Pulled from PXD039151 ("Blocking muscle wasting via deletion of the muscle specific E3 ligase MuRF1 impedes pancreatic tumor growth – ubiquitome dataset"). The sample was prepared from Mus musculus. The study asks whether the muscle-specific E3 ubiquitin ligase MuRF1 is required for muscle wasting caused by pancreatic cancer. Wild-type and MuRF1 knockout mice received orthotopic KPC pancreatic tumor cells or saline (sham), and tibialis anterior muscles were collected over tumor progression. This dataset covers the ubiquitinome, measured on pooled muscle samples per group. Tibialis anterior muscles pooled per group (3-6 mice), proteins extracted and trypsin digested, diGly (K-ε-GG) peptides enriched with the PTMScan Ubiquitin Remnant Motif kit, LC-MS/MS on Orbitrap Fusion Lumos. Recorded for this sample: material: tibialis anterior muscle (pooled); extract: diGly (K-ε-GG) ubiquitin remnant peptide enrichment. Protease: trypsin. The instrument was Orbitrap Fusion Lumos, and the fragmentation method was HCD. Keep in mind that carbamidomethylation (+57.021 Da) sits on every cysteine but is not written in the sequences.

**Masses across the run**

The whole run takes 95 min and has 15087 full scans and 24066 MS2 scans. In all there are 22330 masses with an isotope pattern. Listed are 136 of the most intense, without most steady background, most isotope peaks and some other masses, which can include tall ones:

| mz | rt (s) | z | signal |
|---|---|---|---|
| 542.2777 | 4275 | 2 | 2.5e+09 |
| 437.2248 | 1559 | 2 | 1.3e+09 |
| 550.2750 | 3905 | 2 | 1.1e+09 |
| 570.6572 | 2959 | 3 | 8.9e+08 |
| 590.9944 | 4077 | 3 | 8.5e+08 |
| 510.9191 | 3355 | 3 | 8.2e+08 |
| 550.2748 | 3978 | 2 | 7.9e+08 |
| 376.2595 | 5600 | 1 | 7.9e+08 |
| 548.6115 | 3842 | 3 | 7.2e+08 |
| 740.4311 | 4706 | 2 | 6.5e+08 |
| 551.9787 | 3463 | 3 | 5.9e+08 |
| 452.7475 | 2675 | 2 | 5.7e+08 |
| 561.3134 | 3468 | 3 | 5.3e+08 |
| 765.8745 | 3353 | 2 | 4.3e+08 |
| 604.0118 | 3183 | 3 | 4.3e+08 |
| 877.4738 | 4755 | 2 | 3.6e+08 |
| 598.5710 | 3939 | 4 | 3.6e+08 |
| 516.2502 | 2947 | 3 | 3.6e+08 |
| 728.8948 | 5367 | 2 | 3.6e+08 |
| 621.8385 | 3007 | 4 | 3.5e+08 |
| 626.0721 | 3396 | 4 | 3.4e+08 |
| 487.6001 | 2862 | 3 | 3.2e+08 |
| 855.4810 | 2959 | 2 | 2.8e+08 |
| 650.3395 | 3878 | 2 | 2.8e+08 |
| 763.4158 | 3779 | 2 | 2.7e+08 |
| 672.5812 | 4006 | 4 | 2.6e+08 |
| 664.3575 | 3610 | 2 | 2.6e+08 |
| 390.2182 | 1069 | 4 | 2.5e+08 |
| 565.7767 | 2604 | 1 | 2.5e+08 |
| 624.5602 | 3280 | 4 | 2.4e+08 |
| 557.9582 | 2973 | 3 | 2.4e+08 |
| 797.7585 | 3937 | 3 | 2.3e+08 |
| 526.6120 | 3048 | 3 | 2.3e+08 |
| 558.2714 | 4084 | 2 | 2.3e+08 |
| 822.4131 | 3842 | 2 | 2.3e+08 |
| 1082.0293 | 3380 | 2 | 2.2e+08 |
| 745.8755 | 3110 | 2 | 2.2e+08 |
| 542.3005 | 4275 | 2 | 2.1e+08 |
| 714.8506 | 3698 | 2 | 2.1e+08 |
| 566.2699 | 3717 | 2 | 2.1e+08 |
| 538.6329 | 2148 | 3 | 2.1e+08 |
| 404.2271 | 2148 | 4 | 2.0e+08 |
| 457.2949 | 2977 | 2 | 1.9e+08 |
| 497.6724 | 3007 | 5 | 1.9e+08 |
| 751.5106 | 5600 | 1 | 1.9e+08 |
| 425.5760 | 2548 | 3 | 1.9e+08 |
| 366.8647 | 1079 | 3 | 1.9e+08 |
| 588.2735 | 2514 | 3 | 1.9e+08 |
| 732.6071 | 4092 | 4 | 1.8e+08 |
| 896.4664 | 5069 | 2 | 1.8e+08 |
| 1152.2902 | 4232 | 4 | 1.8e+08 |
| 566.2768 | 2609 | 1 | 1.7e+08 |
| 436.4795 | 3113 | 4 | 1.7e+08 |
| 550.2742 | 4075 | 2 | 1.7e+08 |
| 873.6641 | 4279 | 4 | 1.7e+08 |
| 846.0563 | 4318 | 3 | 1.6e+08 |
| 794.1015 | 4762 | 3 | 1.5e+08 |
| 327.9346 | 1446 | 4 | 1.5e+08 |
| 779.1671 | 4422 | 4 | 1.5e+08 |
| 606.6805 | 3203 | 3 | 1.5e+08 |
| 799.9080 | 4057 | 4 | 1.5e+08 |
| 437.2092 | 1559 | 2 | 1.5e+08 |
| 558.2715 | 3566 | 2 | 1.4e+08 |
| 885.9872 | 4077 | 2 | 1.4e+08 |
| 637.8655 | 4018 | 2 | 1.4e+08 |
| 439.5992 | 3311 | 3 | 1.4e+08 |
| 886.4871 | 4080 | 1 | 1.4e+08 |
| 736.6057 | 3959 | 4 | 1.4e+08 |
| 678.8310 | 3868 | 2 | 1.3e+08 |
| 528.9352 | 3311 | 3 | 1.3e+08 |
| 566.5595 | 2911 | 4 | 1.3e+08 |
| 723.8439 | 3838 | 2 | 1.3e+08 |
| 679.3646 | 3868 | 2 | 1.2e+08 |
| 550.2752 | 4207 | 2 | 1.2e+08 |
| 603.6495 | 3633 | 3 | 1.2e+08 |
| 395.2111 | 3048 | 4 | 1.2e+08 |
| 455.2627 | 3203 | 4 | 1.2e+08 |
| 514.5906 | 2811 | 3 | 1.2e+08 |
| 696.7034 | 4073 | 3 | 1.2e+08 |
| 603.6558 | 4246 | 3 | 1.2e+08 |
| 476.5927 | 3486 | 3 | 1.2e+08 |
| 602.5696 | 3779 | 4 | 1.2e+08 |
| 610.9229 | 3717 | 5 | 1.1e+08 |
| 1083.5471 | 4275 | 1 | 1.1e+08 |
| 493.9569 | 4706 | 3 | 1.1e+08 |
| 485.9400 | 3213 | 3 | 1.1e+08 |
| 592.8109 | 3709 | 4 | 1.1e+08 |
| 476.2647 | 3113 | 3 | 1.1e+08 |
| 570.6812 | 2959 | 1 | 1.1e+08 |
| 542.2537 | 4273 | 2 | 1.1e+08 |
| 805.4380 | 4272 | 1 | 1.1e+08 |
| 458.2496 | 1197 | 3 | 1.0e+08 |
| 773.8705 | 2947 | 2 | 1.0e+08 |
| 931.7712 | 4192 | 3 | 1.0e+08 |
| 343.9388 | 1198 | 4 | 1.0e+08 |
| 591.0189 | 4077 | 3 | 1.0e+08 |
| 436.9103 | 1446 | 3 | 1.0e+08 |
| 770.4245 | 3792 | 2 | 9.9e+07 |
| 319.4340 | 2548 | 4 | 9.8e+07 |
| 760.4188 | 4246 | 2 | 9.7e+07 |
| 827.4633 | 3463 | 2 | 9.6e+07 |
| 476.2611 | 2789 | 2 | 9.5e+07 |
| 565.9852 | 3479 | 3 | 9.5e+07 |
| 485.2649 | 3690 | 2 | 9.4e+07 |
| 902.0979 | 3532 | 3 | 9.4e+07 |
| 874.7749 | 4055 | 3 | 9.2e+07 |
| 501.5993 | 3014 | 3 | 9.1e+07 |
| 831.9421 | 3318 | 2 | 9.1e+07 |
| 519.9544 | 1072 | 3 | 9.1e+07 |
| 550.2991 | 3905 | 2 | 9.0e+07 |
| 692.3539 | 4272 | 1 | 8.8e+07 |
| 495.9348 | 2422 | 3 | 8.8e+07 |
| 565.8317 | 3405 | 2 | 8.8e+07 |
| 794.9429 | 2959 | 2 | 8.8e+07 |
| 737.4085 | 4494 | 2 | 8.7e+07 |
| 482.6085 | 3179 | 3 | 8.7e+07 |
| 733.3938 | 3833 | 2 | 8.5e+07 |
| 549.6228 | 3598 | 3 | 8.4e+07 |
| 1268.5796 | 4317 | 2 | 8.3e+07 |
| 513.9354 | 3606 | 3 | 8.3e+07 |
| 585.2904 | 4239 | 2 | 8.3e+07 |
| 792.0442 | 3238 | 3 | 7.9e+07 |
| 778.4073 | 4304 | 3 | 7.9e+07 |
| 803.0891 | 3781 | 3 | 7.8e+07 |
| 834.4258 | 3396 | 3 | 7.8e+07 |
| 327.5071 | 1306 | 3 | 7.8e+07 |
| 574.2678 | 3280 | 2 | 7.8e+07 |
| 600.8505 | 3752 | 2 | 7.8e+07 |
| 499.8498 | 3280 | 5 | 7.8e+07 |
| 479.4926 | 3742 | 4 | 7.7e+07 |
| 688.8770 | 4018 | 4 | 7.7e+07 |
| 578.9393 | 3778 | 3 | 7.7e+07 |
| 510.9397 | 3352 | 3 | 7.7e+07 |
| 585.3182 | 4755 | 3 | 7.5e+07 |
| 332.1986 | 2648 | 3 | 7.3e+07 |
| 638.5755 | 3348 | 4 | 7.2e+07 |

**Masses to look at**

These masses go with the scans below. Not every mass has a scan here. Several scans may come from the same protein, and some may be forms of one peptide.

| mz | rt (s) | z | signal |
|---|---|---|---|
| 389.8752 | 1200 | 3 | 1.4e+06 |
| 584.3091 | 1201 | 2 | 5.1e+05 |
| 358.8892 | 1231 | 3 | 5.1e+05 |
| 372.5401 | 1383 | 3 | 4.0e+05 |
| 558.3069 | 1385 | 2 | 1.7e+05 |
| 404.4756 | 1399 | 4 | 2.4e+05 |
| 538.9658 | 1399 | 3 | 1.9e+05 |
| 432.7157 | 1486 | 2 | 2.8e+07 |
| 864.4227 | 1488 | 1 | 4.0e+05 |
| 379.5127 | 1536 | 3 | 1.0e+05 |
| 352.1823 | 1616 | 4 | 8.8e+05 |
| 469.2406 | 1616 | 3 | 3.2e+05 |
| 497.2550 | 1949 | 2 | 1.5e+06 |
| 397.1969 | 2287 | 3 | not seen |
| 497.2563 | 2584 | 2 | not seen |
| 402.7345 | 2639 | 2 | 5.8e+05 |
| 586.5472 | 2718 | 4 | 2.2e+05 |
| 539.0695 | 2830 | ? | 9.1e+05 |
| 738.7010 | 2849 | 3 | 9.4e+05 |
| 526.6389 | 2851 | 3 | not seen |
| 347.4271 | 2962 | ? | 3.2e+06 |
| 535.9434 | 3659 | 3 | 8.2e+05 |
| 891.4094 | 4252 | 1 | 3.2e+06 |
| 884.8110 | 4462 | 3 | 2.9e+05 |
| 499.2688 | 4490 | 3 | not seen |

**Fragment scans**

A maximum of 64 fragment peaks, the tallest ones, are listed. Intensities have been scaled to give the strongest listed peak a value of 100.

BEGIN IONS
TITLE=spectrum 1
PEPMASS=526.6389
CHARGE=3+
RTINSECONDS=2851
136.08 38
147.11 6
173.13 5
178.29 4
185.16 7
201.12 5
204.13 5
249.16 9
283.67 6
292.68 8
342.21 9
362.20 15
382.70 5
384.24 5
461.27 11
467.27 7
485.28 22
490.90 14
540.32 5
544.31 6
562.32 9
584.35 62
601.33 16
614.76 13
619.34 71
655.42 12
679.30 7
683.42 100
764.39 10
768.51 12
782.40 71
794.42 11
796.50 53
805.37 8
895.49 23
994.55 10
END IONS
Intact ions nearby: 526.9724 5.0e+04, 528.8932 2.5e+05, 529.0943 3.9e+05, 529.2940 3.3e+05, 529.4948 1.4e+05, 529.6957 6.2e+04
ID: RVQTVVLYGTVGTGK
How sure: 99%
Other candidates: none close
Fragment annotation:
imm. Y 136.08
y1 147.11
int(TV-CO) 173.13
int(TV) 201.12
y2 204.13
b5-H2O(2+) 283.67
b5(2+) 292.68
b6(2+) 342.21
y4 362.20
y8-H2O(2+) 382.70
b3 384.24
y5 461.27
b4-H2O 467.27
b4 485.28
y6-H2O 544.31
y6 562.32
b5 584.35
y7-H2O 601.33
y7 619.34
a6 655.42
b6 683.42
y8-H2O 764.39
a7 768.51
y8 782.40
b7 796.50
y9 895.49
y10 994.55

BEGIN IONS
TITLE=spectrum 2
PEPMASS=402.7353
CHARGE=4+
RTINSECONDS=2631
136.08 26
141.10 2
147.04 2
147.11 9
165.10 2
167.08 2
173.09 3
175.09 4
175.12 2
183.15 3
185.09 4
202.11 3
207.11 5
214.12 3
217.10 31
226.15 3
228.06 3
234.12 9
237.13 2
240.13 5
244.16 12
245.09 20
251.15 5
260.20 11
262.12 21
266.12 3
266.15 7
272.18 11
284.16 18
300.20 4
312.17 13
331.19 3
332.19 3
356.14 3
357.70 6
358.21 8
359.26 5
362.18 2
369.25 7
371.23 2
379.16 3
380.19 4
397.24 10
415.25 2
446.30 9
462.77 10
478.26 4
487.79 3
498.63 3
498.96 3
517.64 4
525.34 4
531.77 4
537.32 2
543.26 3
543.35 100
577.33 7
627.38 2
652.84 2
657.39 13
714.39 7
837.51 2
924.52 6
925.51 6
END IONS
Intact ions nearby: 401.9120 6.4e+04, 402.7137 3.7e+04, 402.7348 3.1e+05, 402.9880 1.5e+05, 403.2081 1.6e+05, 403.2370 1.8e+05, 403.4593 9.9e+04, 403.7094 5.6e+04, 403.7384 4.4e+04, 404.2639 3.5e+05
ID: AK[GG]EKIPLHVFSPK
How sure: 70%
Other candidates: AKEK[GG]IPLHVFSPK (confidence 15%)
Fragment annotation (top candidate):
y1 147.11
y2-H2O 226.15
y2 244.16
y3 331.19
y6(2+) 357.70
y8(2+) 462.77
y4 478.26
y5 577.33
y6 714.39
y8 924.52

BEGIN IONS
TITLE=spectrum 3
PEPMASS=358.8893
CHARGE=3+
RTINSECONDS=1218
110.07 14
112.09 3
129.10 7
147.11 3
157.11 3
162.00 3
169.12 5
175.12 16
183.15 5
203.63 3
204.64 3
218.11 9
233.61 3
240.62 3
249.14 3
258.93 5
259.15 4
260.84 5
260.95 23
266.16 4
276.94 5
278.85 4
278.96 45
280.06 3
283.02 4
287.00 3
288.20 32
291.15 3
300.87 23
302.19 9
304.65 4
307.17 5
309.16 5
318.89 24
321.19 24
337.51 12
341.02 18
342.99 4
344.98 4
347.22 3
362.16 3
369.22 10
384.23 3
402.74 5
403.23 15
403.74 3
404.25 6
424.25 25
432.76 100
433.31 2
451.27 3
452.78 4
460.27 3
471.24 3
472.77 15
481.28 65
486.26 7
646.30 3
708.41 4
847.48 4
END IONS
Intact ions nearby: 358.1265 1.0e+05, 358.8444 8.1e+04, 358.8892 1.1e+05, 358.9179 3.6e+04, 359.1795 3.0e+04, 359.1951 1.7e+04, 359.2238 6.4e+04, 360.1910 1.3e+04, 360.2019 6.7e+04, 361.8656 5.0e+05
ID: IPPK[GG]RPPR
How sure: 98%
Other candidates: none close
Fragment annotation:
imm. R-NH3 112.09
y1-H2O 157.11
y1 175.12
a2 183.15
y7(3+) 321.19
y3 369.22
y5(2+) 384.23
y6-NH3(2+) 424.25
y6(2+) 432.76
y7-NH3(2+) 472.77
y7(2+) 481.28
y6-NH3 847.48

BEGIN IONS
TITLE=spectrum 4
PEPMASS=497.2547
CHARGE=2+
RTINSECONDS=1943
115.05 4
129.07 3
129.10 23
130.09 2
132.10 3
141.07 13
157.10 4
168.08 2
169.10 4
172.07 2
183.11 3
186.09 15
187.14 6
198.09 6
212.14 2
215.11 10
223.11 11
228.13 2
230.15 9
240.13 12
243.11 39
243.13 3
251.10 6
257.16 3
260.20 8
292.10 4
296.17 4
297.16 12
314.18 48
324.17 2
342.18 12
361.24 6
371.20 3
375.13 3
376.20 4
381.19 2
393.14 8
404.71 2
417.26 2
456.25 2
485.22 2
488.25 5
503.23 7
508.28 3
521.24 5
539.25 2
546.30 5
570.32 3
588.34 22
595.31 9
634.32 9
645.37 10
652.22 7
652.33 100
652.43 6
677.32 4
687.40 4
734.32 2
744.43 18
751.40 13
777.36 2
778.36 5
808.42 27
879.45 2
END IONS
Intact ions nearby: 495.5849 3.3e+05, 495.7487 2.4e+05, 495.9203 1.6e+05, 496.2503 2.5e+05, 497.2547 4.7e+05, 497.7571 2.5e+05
ID: GGAGVGSM[Oxidation]TKI
How sure: 99%
Other candidates: none close
Fragment annotation:
b2 115.05
int(GA) 129.07
int(GV-CO) 129.10
y1 132.10
int(GV) 157.10
b3-H2O 168.08
b3 186.09
int(TK-H2O) 212.14
a4 215.11
int(AGV) 228.13
int(TK) 230.15
b4 243.11
y2 260.20
int(GSM[Oxidation]) 292.10
a5 314.18
b5-H2O 324.17
b5 342.18
y3 361.24
y7(2+) 376.20
b6-H2O 381.19
int(GSM[Oxidation]T) 393.14
y8(2+) 404.71
precursor-H2O(2+) 488.25
y4 508.28
y6-CH4SO 588.34
y5 595.31
y6-H2O 634.32
y6 652.33
y7-CH4SO 687.40
b9 734.32
y8-CH4SO 744.43
y7 751.40
y8 808.42
y9 879.45

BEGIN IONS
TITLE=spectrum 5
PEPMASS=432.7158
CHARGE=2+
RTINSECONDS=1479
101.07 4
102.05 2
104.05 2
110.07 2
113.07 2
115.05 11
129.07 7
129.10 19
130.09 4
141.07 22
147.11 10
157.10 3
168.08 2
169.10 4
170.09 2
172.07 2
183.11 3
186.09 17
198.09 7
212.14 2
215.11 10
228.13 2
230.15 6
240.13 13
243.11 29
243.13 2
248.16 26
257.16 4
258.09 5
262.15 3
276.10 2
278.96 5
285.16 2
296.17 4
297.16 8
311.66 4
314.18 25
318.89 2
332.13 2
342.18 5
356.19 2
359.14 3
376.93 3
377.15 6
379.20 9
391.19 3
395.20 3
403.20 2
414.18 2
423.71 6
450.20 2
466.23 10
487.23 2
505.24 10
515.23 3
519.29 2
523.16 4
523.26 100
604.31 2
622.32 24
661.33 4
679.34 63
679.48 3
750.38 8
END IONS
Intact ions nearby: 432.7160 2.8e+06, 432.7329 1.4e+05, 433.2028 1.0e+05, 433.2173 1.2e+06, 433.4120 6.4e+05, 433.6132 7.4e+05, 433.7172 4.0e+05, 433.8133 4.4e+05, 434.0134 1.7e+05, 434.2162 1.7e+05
Relative to scan 4, the neutral mass is about 129.08 Da lighter. The peaks in common include that scan's b2, b3, b4 and b5. Shifted by that mass, divided by the ion's charge: scan 4's y4 to 379.20 (y3 here), y5 to 466.23 (y4 here), y6 to 523.26 (y5 here), y7 to 622.32 (y6 here), y7(2+) to 311.66 (y6(2+) here).
ID: GGAGVGSMTK
How sure: 99%
Other candidates: none close
Fragment annotation:
int(GA-CO) 101.07
imm. M 104.05
b2 115.05
int(GA) 129.07
y1-H2O 129.10
y1-NH3 130.09
y1 147.11
int(GV) 157.10
b3-H2O 168.08
b3 186.09
a4 215.11
int(AGV) 228.13
y2-H2O 230.15
b4 243.11
y2 248.16
int(GSM-H2O) 258.09
int(GSM) 276.10
int(GAGV) 285.16
y6(2+) 311.66
a5 314.18
b5 342.18
int(GSMT) 377.15
y3 379.20
y9-H2O(2+) 395.20
precursor-H2O(2+) 423.71
y4 466.23
y5-H2O 505.24
y5 523.26
y6-H2O 604.31
y6 622.32
y7-H2O 661.33
y7 679.34
y8 750.38

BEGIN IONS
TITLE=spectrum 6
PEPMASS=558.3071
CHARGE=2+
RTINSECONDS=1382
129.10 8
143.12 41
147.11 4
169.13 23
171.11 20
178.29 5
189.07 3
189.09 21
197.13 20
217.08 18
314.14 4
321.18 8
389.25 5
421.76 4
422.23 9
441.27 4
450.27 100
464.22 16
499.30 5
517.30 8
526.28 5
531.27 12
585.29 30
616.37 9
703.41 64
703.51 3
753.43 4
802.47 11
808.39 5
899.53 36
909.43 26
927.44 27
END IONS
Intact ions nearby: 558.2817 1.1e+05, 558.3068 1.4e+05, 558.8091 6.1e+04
ID: SEPVSVQK[GG]K
How sure: 99%
Other candidates: none close
Fragment annotation:
y1-H2O 129.10
y1 147.11
int(PV-CO) 169.13
a2 189.09
int(PV) 197.13
b2 217.08
b3 314.14
y2 389.25
y7-H2O(2+) 441.27
y7(2+) 450.27
y3-H2O 499.30
y3 517.30
y4 616.37
y5 703.41
int(PVSVQK[GG]) 753.43
y6 802.47
y7 899.53

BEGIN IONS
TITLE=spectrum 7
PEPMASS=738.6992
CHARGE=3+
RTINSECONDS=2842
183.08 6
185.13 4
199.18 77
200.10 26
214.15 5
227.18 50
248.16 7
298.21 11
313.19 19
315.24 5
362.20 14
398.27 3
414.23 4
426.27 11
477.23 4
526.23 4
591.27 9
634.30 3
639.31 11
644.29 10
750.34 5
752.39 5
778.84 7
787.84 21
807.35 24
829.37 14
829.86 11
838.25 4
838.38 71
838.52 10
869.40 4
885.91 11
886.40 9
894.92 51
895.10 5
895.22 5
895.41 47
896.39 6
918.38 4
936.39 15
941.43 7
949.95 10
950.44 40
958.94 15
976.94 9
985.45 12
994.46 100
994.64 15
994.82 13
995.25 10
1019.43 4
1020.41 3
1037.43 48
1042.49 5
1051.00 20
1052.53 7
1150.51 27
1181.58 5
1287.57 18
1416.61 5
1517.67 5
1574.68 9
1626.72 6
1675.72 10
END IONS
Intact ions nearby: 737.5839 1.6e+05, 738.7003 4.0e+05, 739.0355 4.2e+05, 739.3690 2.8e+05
ID: ILAQITGTEHLTESENDNTK
How sure: 99%
Other candidates: none close
Fragment annotation:
int(LA) 185.13
a2 199.18
int(AQ) 200.10
b2 227.18
y2 248.16
b3 298.21
int(LAQ) 313.19
y3 362.20
a4 398.27
int(AQIT) 414.23
b4 426.27
y4 477.23
y5 591.27
y11(2+) 644.29
y13-H2O(2+) 750.34
y14-H2O(2+) 778.84
y14(2+) 787.84
y7 807.35
y15-H2O(2+) 829.37
y15-NH3(2+) 829.86
y15(2+) 838.38
y16-H2O(2+) 885.91
y16-NH3(2+) 886.40
y16(2+) 894.92
y8-H2O 918.38
y8 936.39
y17-H2O(2+) 949.95
y17-NH3(2+) 950.44
y17(2+) 958.94
y18-H2O(2+) 985.45
y18(2+) 994.46
y9-H2O 1019.43
y9-NH3 1020.41
y9 1037.43
y19-NH3(2+) 1042.49
y19(2+) 1051.00
y10 1150.51
y11 1287.57
y12 1416.61
y13 1517.67
y14 1574.68
y15 1675.72

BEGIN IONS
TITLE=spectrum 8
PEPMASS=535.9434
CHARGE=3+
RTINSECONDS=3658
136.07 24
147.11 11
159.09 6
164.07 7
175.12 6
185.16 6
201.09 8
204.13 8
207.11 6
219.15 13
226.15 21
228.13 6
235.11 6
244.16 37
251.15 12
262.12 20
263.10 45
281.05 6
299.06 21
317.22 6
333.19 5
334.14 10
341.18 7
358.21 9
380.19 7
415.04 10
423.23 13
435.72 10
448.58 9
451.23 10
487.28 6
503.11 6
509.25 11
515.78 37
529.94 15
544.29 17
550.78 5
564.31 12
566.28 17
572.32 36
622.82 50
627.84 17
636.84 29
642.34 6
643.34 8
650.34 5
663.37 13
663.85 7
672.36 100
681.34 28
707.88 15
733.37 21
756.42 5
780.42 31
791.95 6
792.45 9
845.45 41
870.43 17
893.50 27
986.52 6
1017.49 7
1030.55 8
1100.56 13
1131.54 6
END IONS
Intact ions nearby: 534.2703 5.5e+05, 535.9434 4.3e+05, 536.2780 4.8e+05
ID: unassigned
Part of the spectrum fits: GGFVLNFHADTELGK (3+, m/z 535.61): y1 147.11, y2 204.13, b3 262.12, y3 317.22, y7 733.37, y8 870.43, y9 1017.49, y10 1131.54

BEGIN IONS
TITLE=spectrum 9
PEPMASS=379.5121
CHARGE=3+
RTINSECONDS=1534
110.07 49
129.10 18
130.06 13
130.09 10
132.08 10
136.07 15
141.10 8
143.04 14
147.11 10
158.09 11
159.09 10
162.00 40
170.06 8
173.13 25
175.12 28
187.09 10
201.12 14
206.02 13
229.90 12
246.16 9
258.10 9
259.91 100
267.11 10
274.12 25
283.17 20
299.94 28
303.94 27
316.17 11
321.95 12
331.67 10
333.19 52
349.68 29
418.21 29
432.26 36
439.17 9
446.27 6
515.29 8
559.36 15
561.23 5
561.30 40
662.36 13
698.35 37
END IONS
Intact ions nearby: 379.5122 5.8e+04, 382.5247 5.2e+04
ID: DWHHEVSAR
How sure: 99%
Other candidates: none close
Fragment annotation:
imm. H 110.07
y1-NH3 158.09
imm. W 159.09
y1 175.12
y2 246.16
int(HE) 267.11
a2 274.12
y3 333.19
y6(2+) 349.68
y7(2+) 418.21
y4 432.26
b3 439.17
y5 561.30
y6 698.35

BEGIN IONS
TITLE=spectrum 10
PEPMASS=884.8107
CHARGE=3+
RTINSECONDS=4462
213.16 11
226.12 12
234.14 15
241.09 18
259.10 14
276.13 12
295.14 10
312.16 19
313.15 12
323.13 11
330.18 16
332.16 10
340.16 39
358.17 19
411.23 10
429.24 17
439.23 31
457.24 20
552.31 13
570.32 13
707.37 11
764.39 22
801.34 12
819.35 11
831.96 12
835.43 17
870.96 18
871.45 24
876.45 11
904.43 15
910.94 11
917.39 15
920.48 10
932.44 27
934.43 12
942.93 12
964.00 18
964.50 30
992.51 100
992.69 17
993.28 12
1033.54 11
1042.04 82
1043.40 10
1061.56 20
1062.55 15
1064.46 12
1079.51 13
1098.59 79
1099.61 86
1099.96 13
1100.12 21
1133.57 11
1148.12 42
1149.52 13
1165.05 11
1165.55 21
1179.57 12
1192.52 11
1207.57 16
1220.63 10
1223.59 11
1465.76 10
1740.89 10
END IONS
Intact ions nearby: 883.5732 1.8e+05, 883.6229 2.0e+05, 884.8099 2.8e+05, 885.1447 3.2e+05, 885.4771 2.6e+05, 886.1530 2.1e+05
ID: GGGSVVIVGSVAGFTRFPSLGPYNVSK
How sure: 99%
Other candidates: none close
Fragment annotation:
int(VI) 213.16
y2 234.14
b4-H2O 241.09
b4 259.10
int(AGF) 276.13
a5 330.18
int(FPS) 332.16
b5-H2O 340.16
b5 358.17
y4-H2O 429.24
b6-H2O 439.23
b6 457.24
b7-H2O 552.31
b7 570.32
y6 707.37
y7 764.39
y15(2+) 835.43
y16(2+) 870.96
y17(2+) 920.48
y18(2+) 964.00
y9 964.50
y19(2+) 992.51
y20-NH3(2+) 1033.54
y20(2+) 1042.04
y10 1061.56
y21(2+) 1098.59
y22(2+) 1148.12
y13 1465.76
y16 1740.89

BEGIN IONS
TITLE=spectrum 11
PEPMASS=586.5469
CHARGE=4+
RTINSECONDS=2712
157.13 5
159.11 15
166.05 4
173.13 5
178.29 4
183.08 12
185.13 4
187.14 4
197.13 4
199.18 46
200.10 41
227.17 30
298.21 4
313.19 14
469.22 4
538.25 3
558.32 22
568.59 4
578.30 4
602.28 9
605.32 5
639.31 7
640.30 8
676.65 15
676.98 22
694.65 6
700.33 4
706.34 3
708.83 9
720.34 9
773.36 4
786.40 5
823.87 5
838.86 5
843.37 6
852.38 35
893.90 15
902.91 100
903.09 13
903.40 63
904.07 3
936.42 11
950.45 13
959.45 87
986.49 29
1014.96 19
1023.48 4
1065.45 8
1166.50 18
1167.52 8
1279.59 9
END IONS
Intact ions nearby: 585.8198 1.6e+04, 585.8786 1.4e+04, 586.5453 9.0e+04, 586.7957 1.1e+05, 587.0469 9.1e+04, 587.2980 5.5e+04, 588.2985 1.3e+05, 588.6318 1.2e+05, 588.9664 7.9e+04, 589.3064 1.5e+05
Relative to scan 7, this peptide measures about 129.08 Da heavier. The peaks in common include scan 7's b2 and b3. Moved by the same mass: that scan's y5 to 720.34 (y6 here), y7 to 936.42 (y8 here), y8 to 1065.45 (y9 here), y9 to 1166.50 (y10 here), y10 to 1279.59 (y11 here).
ID: ILAQITGTEHLTESEN[Deamidated]DNTKK
How sure: 90%
Other candidates: ILAQITGTEHLTESENDN[Deamidated]TKK (confidence 5%)
Fragment annotation (top candidate):
int(LA-CO) 157.13
int(LA) 185.13
a2 199.18
int(AQ) 200.10
b2 227.17
b3 298.21
int(LAQ) 313.19
y15(3+) 568.59
y16(3+) 602.28
y5 605.32
y11(2+) 640.30
y12-NH3(2+) 700.33
y19(3+) 706.34
y12(2+) 708.83
y6 720.34
y13(2+) 773.36
y14(2+) 823.87
y15-H2O(2+) 843.37
y15(2+) 852.38
y16-H2O(2+) 893.90
y16(2+) 902.91
y8 936.42
y17-H2O(2+) 950.45
y17(2+) 959.45
y18-NH3(2+) 1014.96
y18(2+) 1023.48
y9 1065.45
y10 1166.50
y11 1279.59

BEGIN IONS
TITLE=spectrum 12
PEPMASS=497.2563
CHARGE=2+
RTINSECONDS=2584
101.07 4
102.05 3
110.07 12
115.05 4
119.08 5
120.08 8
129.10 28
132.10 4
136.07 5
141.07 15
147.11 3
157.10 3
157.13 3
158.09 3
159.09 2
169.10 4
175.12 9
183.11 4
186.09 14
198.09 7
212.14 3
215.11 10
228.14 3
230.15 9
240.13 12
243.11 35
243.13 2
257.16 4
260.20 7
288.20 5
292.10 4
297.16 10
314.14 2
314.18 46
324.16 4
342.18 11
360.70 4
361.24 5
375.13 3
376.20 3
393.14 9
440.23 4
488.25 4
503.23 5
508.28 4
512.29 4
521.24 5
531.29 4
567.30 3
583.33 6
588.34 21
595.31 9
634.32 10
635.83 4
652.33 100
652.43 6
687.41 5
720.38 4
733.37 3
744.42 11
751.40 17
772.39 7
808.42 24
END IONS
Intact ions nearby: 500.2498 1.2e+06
The same precursor as scan 4, but 11 min later. Recurring here: scan 4's y2, y3, y4, y5, y6, y7, y7(2+) and y8.
ID: GGAGVGSM[Oxidation]TKI
How sure: 99%
Other candidates: none close
Fragment annotation:
b2 115.05
int(GV-CO) 129.10
y1 132.10
int(GV) 157.10
a3 158.09
b3 186.09
int(TK-H2O) 212.14
a4 215.11
int(AGV) 228.14
int(TK) 230.15
b4 243.11
y2 260.20
int(GSM[Oxidation]) 292.10
a5 314.18
b5-H2O 324.16
b5 342.18
y3 361.24
y7(2+) 376.20
int(GSM[Oxidation]T) 393.14
y9(2+) 440.23
precursor-H2O(2+) 488.25
y4 508.28
y6-CH4SO 588.34
y5 595.31
y6-H2O 634.32
y6 652.33
y7-CH4SO 687.41
y8-CH4SO 744.42
y7 751.40
y8 808.42

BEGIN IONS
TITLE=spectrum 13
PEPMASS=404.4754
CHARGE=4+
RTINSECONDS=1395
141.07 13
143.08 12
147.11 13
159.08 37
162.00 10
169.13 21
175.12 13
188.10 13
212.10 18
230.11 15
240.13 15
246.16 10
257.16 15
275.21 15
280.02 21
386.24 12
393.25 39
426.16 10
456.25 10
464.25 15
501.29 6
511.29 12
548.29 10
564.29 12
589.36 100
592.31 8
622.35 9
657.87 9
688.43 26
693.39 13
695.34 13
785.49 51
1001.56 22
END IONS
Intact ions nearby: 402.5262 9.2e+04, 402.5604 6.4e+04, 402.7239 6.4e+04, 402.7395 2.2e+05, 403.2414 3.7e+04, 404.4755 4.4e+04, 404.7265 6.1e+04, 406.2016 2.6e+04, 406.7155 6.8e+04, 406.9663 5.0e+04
ID: ASAAAK[GG]SEPVSVQKK
How sure: 99%
Other candidates: none close
Fragment annotation:
b2-H2O 141.07
int(AA) 143.08
y1 147.11
b2 159.08
b3-H2O 212.10
b3 230.11
int(QK) 257.16
y2 275.21
y3-NH3 386.24
y7(2+) 393.25
y9(2+) 501.29
int(PVSVQ) 511.29
y5 589.36
y10(2+) 622.35
y11(2+) 657.87
y6 688.43
y12(2+) 693.39
y7 785.49
y9 1001.56

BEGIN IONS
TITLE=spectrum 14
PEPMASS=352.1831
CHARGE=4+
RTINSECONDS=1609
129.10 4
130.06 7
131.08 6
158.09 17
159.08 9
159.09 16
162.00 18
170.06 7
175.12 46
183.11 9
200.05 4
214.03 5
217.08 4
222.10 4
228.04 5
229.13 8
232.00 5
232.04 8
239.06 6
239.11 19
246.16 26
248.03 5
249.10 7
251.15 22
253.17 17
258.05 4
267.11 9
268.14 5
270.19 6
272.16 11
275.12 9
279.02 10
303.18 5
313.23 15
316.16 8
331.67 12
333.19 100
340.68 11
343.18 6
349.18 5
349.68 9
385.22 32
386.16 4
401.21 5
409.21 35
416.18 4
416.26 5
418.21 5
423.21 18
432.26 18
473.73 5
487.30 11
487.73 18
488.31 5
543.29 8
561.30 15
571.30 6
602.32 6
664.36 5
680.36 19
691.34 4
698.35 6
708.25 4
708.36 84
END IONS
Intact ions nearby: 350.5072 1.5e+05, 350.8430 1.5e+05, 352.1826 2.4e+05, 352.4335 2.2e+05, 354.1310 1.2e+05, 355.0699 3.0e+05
Relative to scan 9, this peptide measures about 269.19 Da heavier. The peaks in common include that scan's y1, y2, y3, y4, y5, y6, y6(2+) and y7(2+). Shifted by that mass: that scan's b3 to 708.36 (b5 here).
ID: LRDWHHEVSAR
How sure: 99%
Other candidates: none close
Fragment annotation:
int(SA-CO) 131.08
y1-NH3 158.09
int(SA) 159.08
imm. W 159.09
y1 175.12
y2-NH3 229.13
int(HE-CO) 239.11
y2 246.16
int(HE-H2O) 249.10
b2-NH3 253.17
int(HE) 267.11
b2 270.19
int(HH) 275.12
y3-NH3 316.16
y3 333.19
y6(2+) 349.68
b3 385.22
y7(2+) 418.21
b6(2+) 423.21
y4 432.26
b7(2+) 487.73
y5-H2O 543.29
y5 561.30
b4 571.30
a5 680.36
b5-NH3 691.34
y6 698.35
b5 708.36

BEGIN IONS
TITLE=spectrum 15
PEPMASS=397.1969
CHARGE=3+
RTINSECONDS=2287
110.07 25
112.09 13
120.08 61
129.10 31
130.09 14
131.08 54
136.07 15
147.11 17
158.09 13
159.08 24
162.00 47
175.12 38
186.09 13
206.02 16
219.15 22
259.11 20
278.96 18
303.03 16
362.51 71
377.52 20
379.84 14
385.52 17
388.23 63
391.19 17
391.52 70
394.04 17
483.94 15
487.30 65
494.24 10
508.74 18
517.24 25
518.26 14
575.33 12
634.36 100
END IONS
ID: unknown

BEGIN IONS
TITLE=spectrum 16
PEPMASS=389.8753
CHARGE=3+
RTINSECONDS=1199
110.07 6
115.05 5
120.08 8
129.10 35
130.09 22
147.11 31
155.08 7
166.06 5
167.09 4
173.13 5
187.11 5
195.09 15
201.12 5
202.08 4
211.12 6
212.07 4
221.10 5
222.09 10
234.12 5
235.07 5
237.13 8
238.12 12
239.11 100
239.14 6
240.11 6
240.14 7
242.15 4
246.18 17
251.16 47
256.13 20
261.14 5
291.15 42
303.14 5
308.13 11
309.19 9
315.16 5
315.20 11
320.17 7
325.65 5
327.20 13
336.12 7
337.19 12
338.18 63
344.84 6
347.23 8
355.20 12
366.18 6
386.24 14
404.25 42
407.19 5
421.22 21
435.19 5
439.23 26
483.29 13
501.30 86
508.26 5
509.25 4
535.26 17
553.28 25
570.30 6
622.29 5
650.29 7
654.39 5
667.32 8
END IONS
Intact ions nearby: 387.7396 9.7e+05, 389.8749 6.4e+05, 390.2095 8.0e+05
ID: THVTNNPGTVK
How sure: 99%
Other candidates: none close
Fragment annotation:
imm. H 110.07
y1-H2O 129.10
y1-NH3 130.09
y1 147.11
int(PG) 155.08
int(VT-CO) 173.13
int(VT) 201.12
a2 211.12
b2-H2O 221.10
int(HV) 237.13
int(PGT-H2O) 238.12
b2 239.11
y5-H2O(2+) 242.15
y2 246.18
y5(2+) 251.16
int(PGT) 256.13
b3-H2O 320.17
b6-NH3(2+) 325.65
b3 338.18
y3 347.23
int(PGTV) 355.20
y4-H2O 386.24
y4 404.25
b4-H2O 421.22
b4 439.23
y5-H2O 483.29
y5 501.30
b5-H2O 535.26
b5 553.28
b6-NH3 650.29
b6 667.32

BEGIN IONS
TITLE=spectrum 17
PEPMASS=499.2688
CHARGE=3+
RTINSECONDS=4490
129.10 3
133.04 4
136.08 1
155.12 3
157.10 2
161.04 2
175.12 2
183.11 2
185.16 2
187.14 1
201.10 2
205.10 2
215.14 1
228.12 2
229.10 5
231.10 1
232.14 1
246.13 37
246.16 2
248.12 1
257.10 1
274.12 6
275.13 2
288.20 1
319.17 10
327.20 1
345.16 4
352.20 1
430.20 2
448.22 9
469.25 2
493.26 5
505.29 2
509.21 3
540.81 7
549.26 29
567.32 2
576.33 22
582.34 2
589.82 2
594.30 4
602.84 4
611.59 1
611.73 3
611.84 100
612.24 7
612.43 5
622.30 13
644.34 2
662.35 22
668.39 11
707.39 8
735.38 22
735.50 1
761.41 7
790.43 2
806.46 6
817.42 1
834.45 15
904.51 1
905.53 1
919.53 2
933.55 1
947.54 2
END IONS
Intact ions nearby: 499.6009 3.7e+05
ID: CIGFAIK[GG]NRFR
How sure: 40%
Other candidates: none close
Fragment annotation:
a1 133.04
y1 175.12
a2 246.13
b2 274.12
precursor-H2O(3+) 493.26
y9(2+) 611.84
y10(2+) 668.39

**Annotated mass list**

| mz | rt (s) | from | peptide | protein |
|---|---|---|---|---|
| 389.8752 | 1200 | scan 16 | THVTNNPGTVK | Pdlim5 |
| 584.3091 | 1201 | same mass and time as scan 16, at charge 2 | THVTNNPGTVK | Pdlim5 |
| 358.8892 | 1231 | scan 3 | IPPK[GG]RPPR | Pdlim5 |
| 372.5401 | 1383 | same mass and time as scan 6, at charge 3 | SEPVSVQK[GG]K | Pdlim5 |
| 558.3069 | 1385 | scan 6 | SEPVSVQK[GG]K | Pdlim5 |
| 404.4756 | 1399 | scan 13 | ASAAAK[GG]SEPVSVQKK | Pdlim5 |
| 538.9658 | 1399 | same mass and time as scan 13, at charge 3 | ASAAAK[GG]SEPVSVQKK | Pdlim5 |
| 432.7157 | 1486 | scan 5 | GGAGVGSMTK | Rps19 |
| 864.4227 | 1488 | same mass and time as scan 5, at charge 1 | GGAGVGSMTK | Rps19 |
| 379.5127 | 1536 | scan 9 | DWHHEVSAR | Pdlim5 |
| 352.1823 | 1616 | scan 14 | LRDWHHEVSAR | Pdlim5 |
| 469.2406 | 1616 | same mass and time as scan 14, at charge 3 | LRDWHHEVSAR | Pdlim5 |
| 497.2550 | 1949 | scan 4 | GGAGVGSM[Oxidation]TKI | Rps19 |
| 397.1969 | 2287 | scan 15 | unlabelled | - |
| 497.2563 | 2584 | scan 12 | GGAGVGSM[Oxidation]TKI | Rps19 |
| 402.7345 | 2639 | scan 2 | AK[GG]EKIPLHVFSPK (site uncertain) | Pdlim5 |
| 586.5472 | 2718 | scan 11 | ILAQITGTEHLTESEN[Deamidated]DNTKK (site uncertain) | Pdlim5 |
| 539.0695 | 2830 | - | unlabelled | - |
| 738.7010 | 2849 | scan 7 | ILAQITGTEHLTESENDNTK | Pdlim5 |
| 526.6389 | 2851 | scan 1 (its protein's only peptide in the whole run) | RVQTVVLYGTVGTGK | Nlrx1 (rests on one peptide) |
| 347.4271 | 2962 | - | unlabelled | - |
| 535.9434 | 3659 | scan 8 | unlabelled | - |
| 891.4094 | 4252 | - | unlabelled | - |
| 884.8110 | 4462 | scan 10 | GGGSVVIVGSVAGFTRFPSLGPYNVSK | Dhrs4 |
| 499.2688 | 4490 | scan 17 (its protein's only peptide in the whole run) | CIGFAIK[GG]NRFR (only a guess) | Slc15a1, if the peptide is right (rests on one peptide) |

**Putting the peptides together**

- Scans 2, 3, 6, 7, 9, 11, 13, 14 and 16: 9 peptides of PDZ and LIM domain 5 (Pdlim5, Q9CRA2). These scans cover residues 84-117, 162-195 and 199-209 of its 214 residues.
- Scans 4, 5 and 12: 2 peptides of Small ribosomal subunit protein eS19 (Rps19, Q9CZX8). These scans cover residues 68-78 of its 145 residues.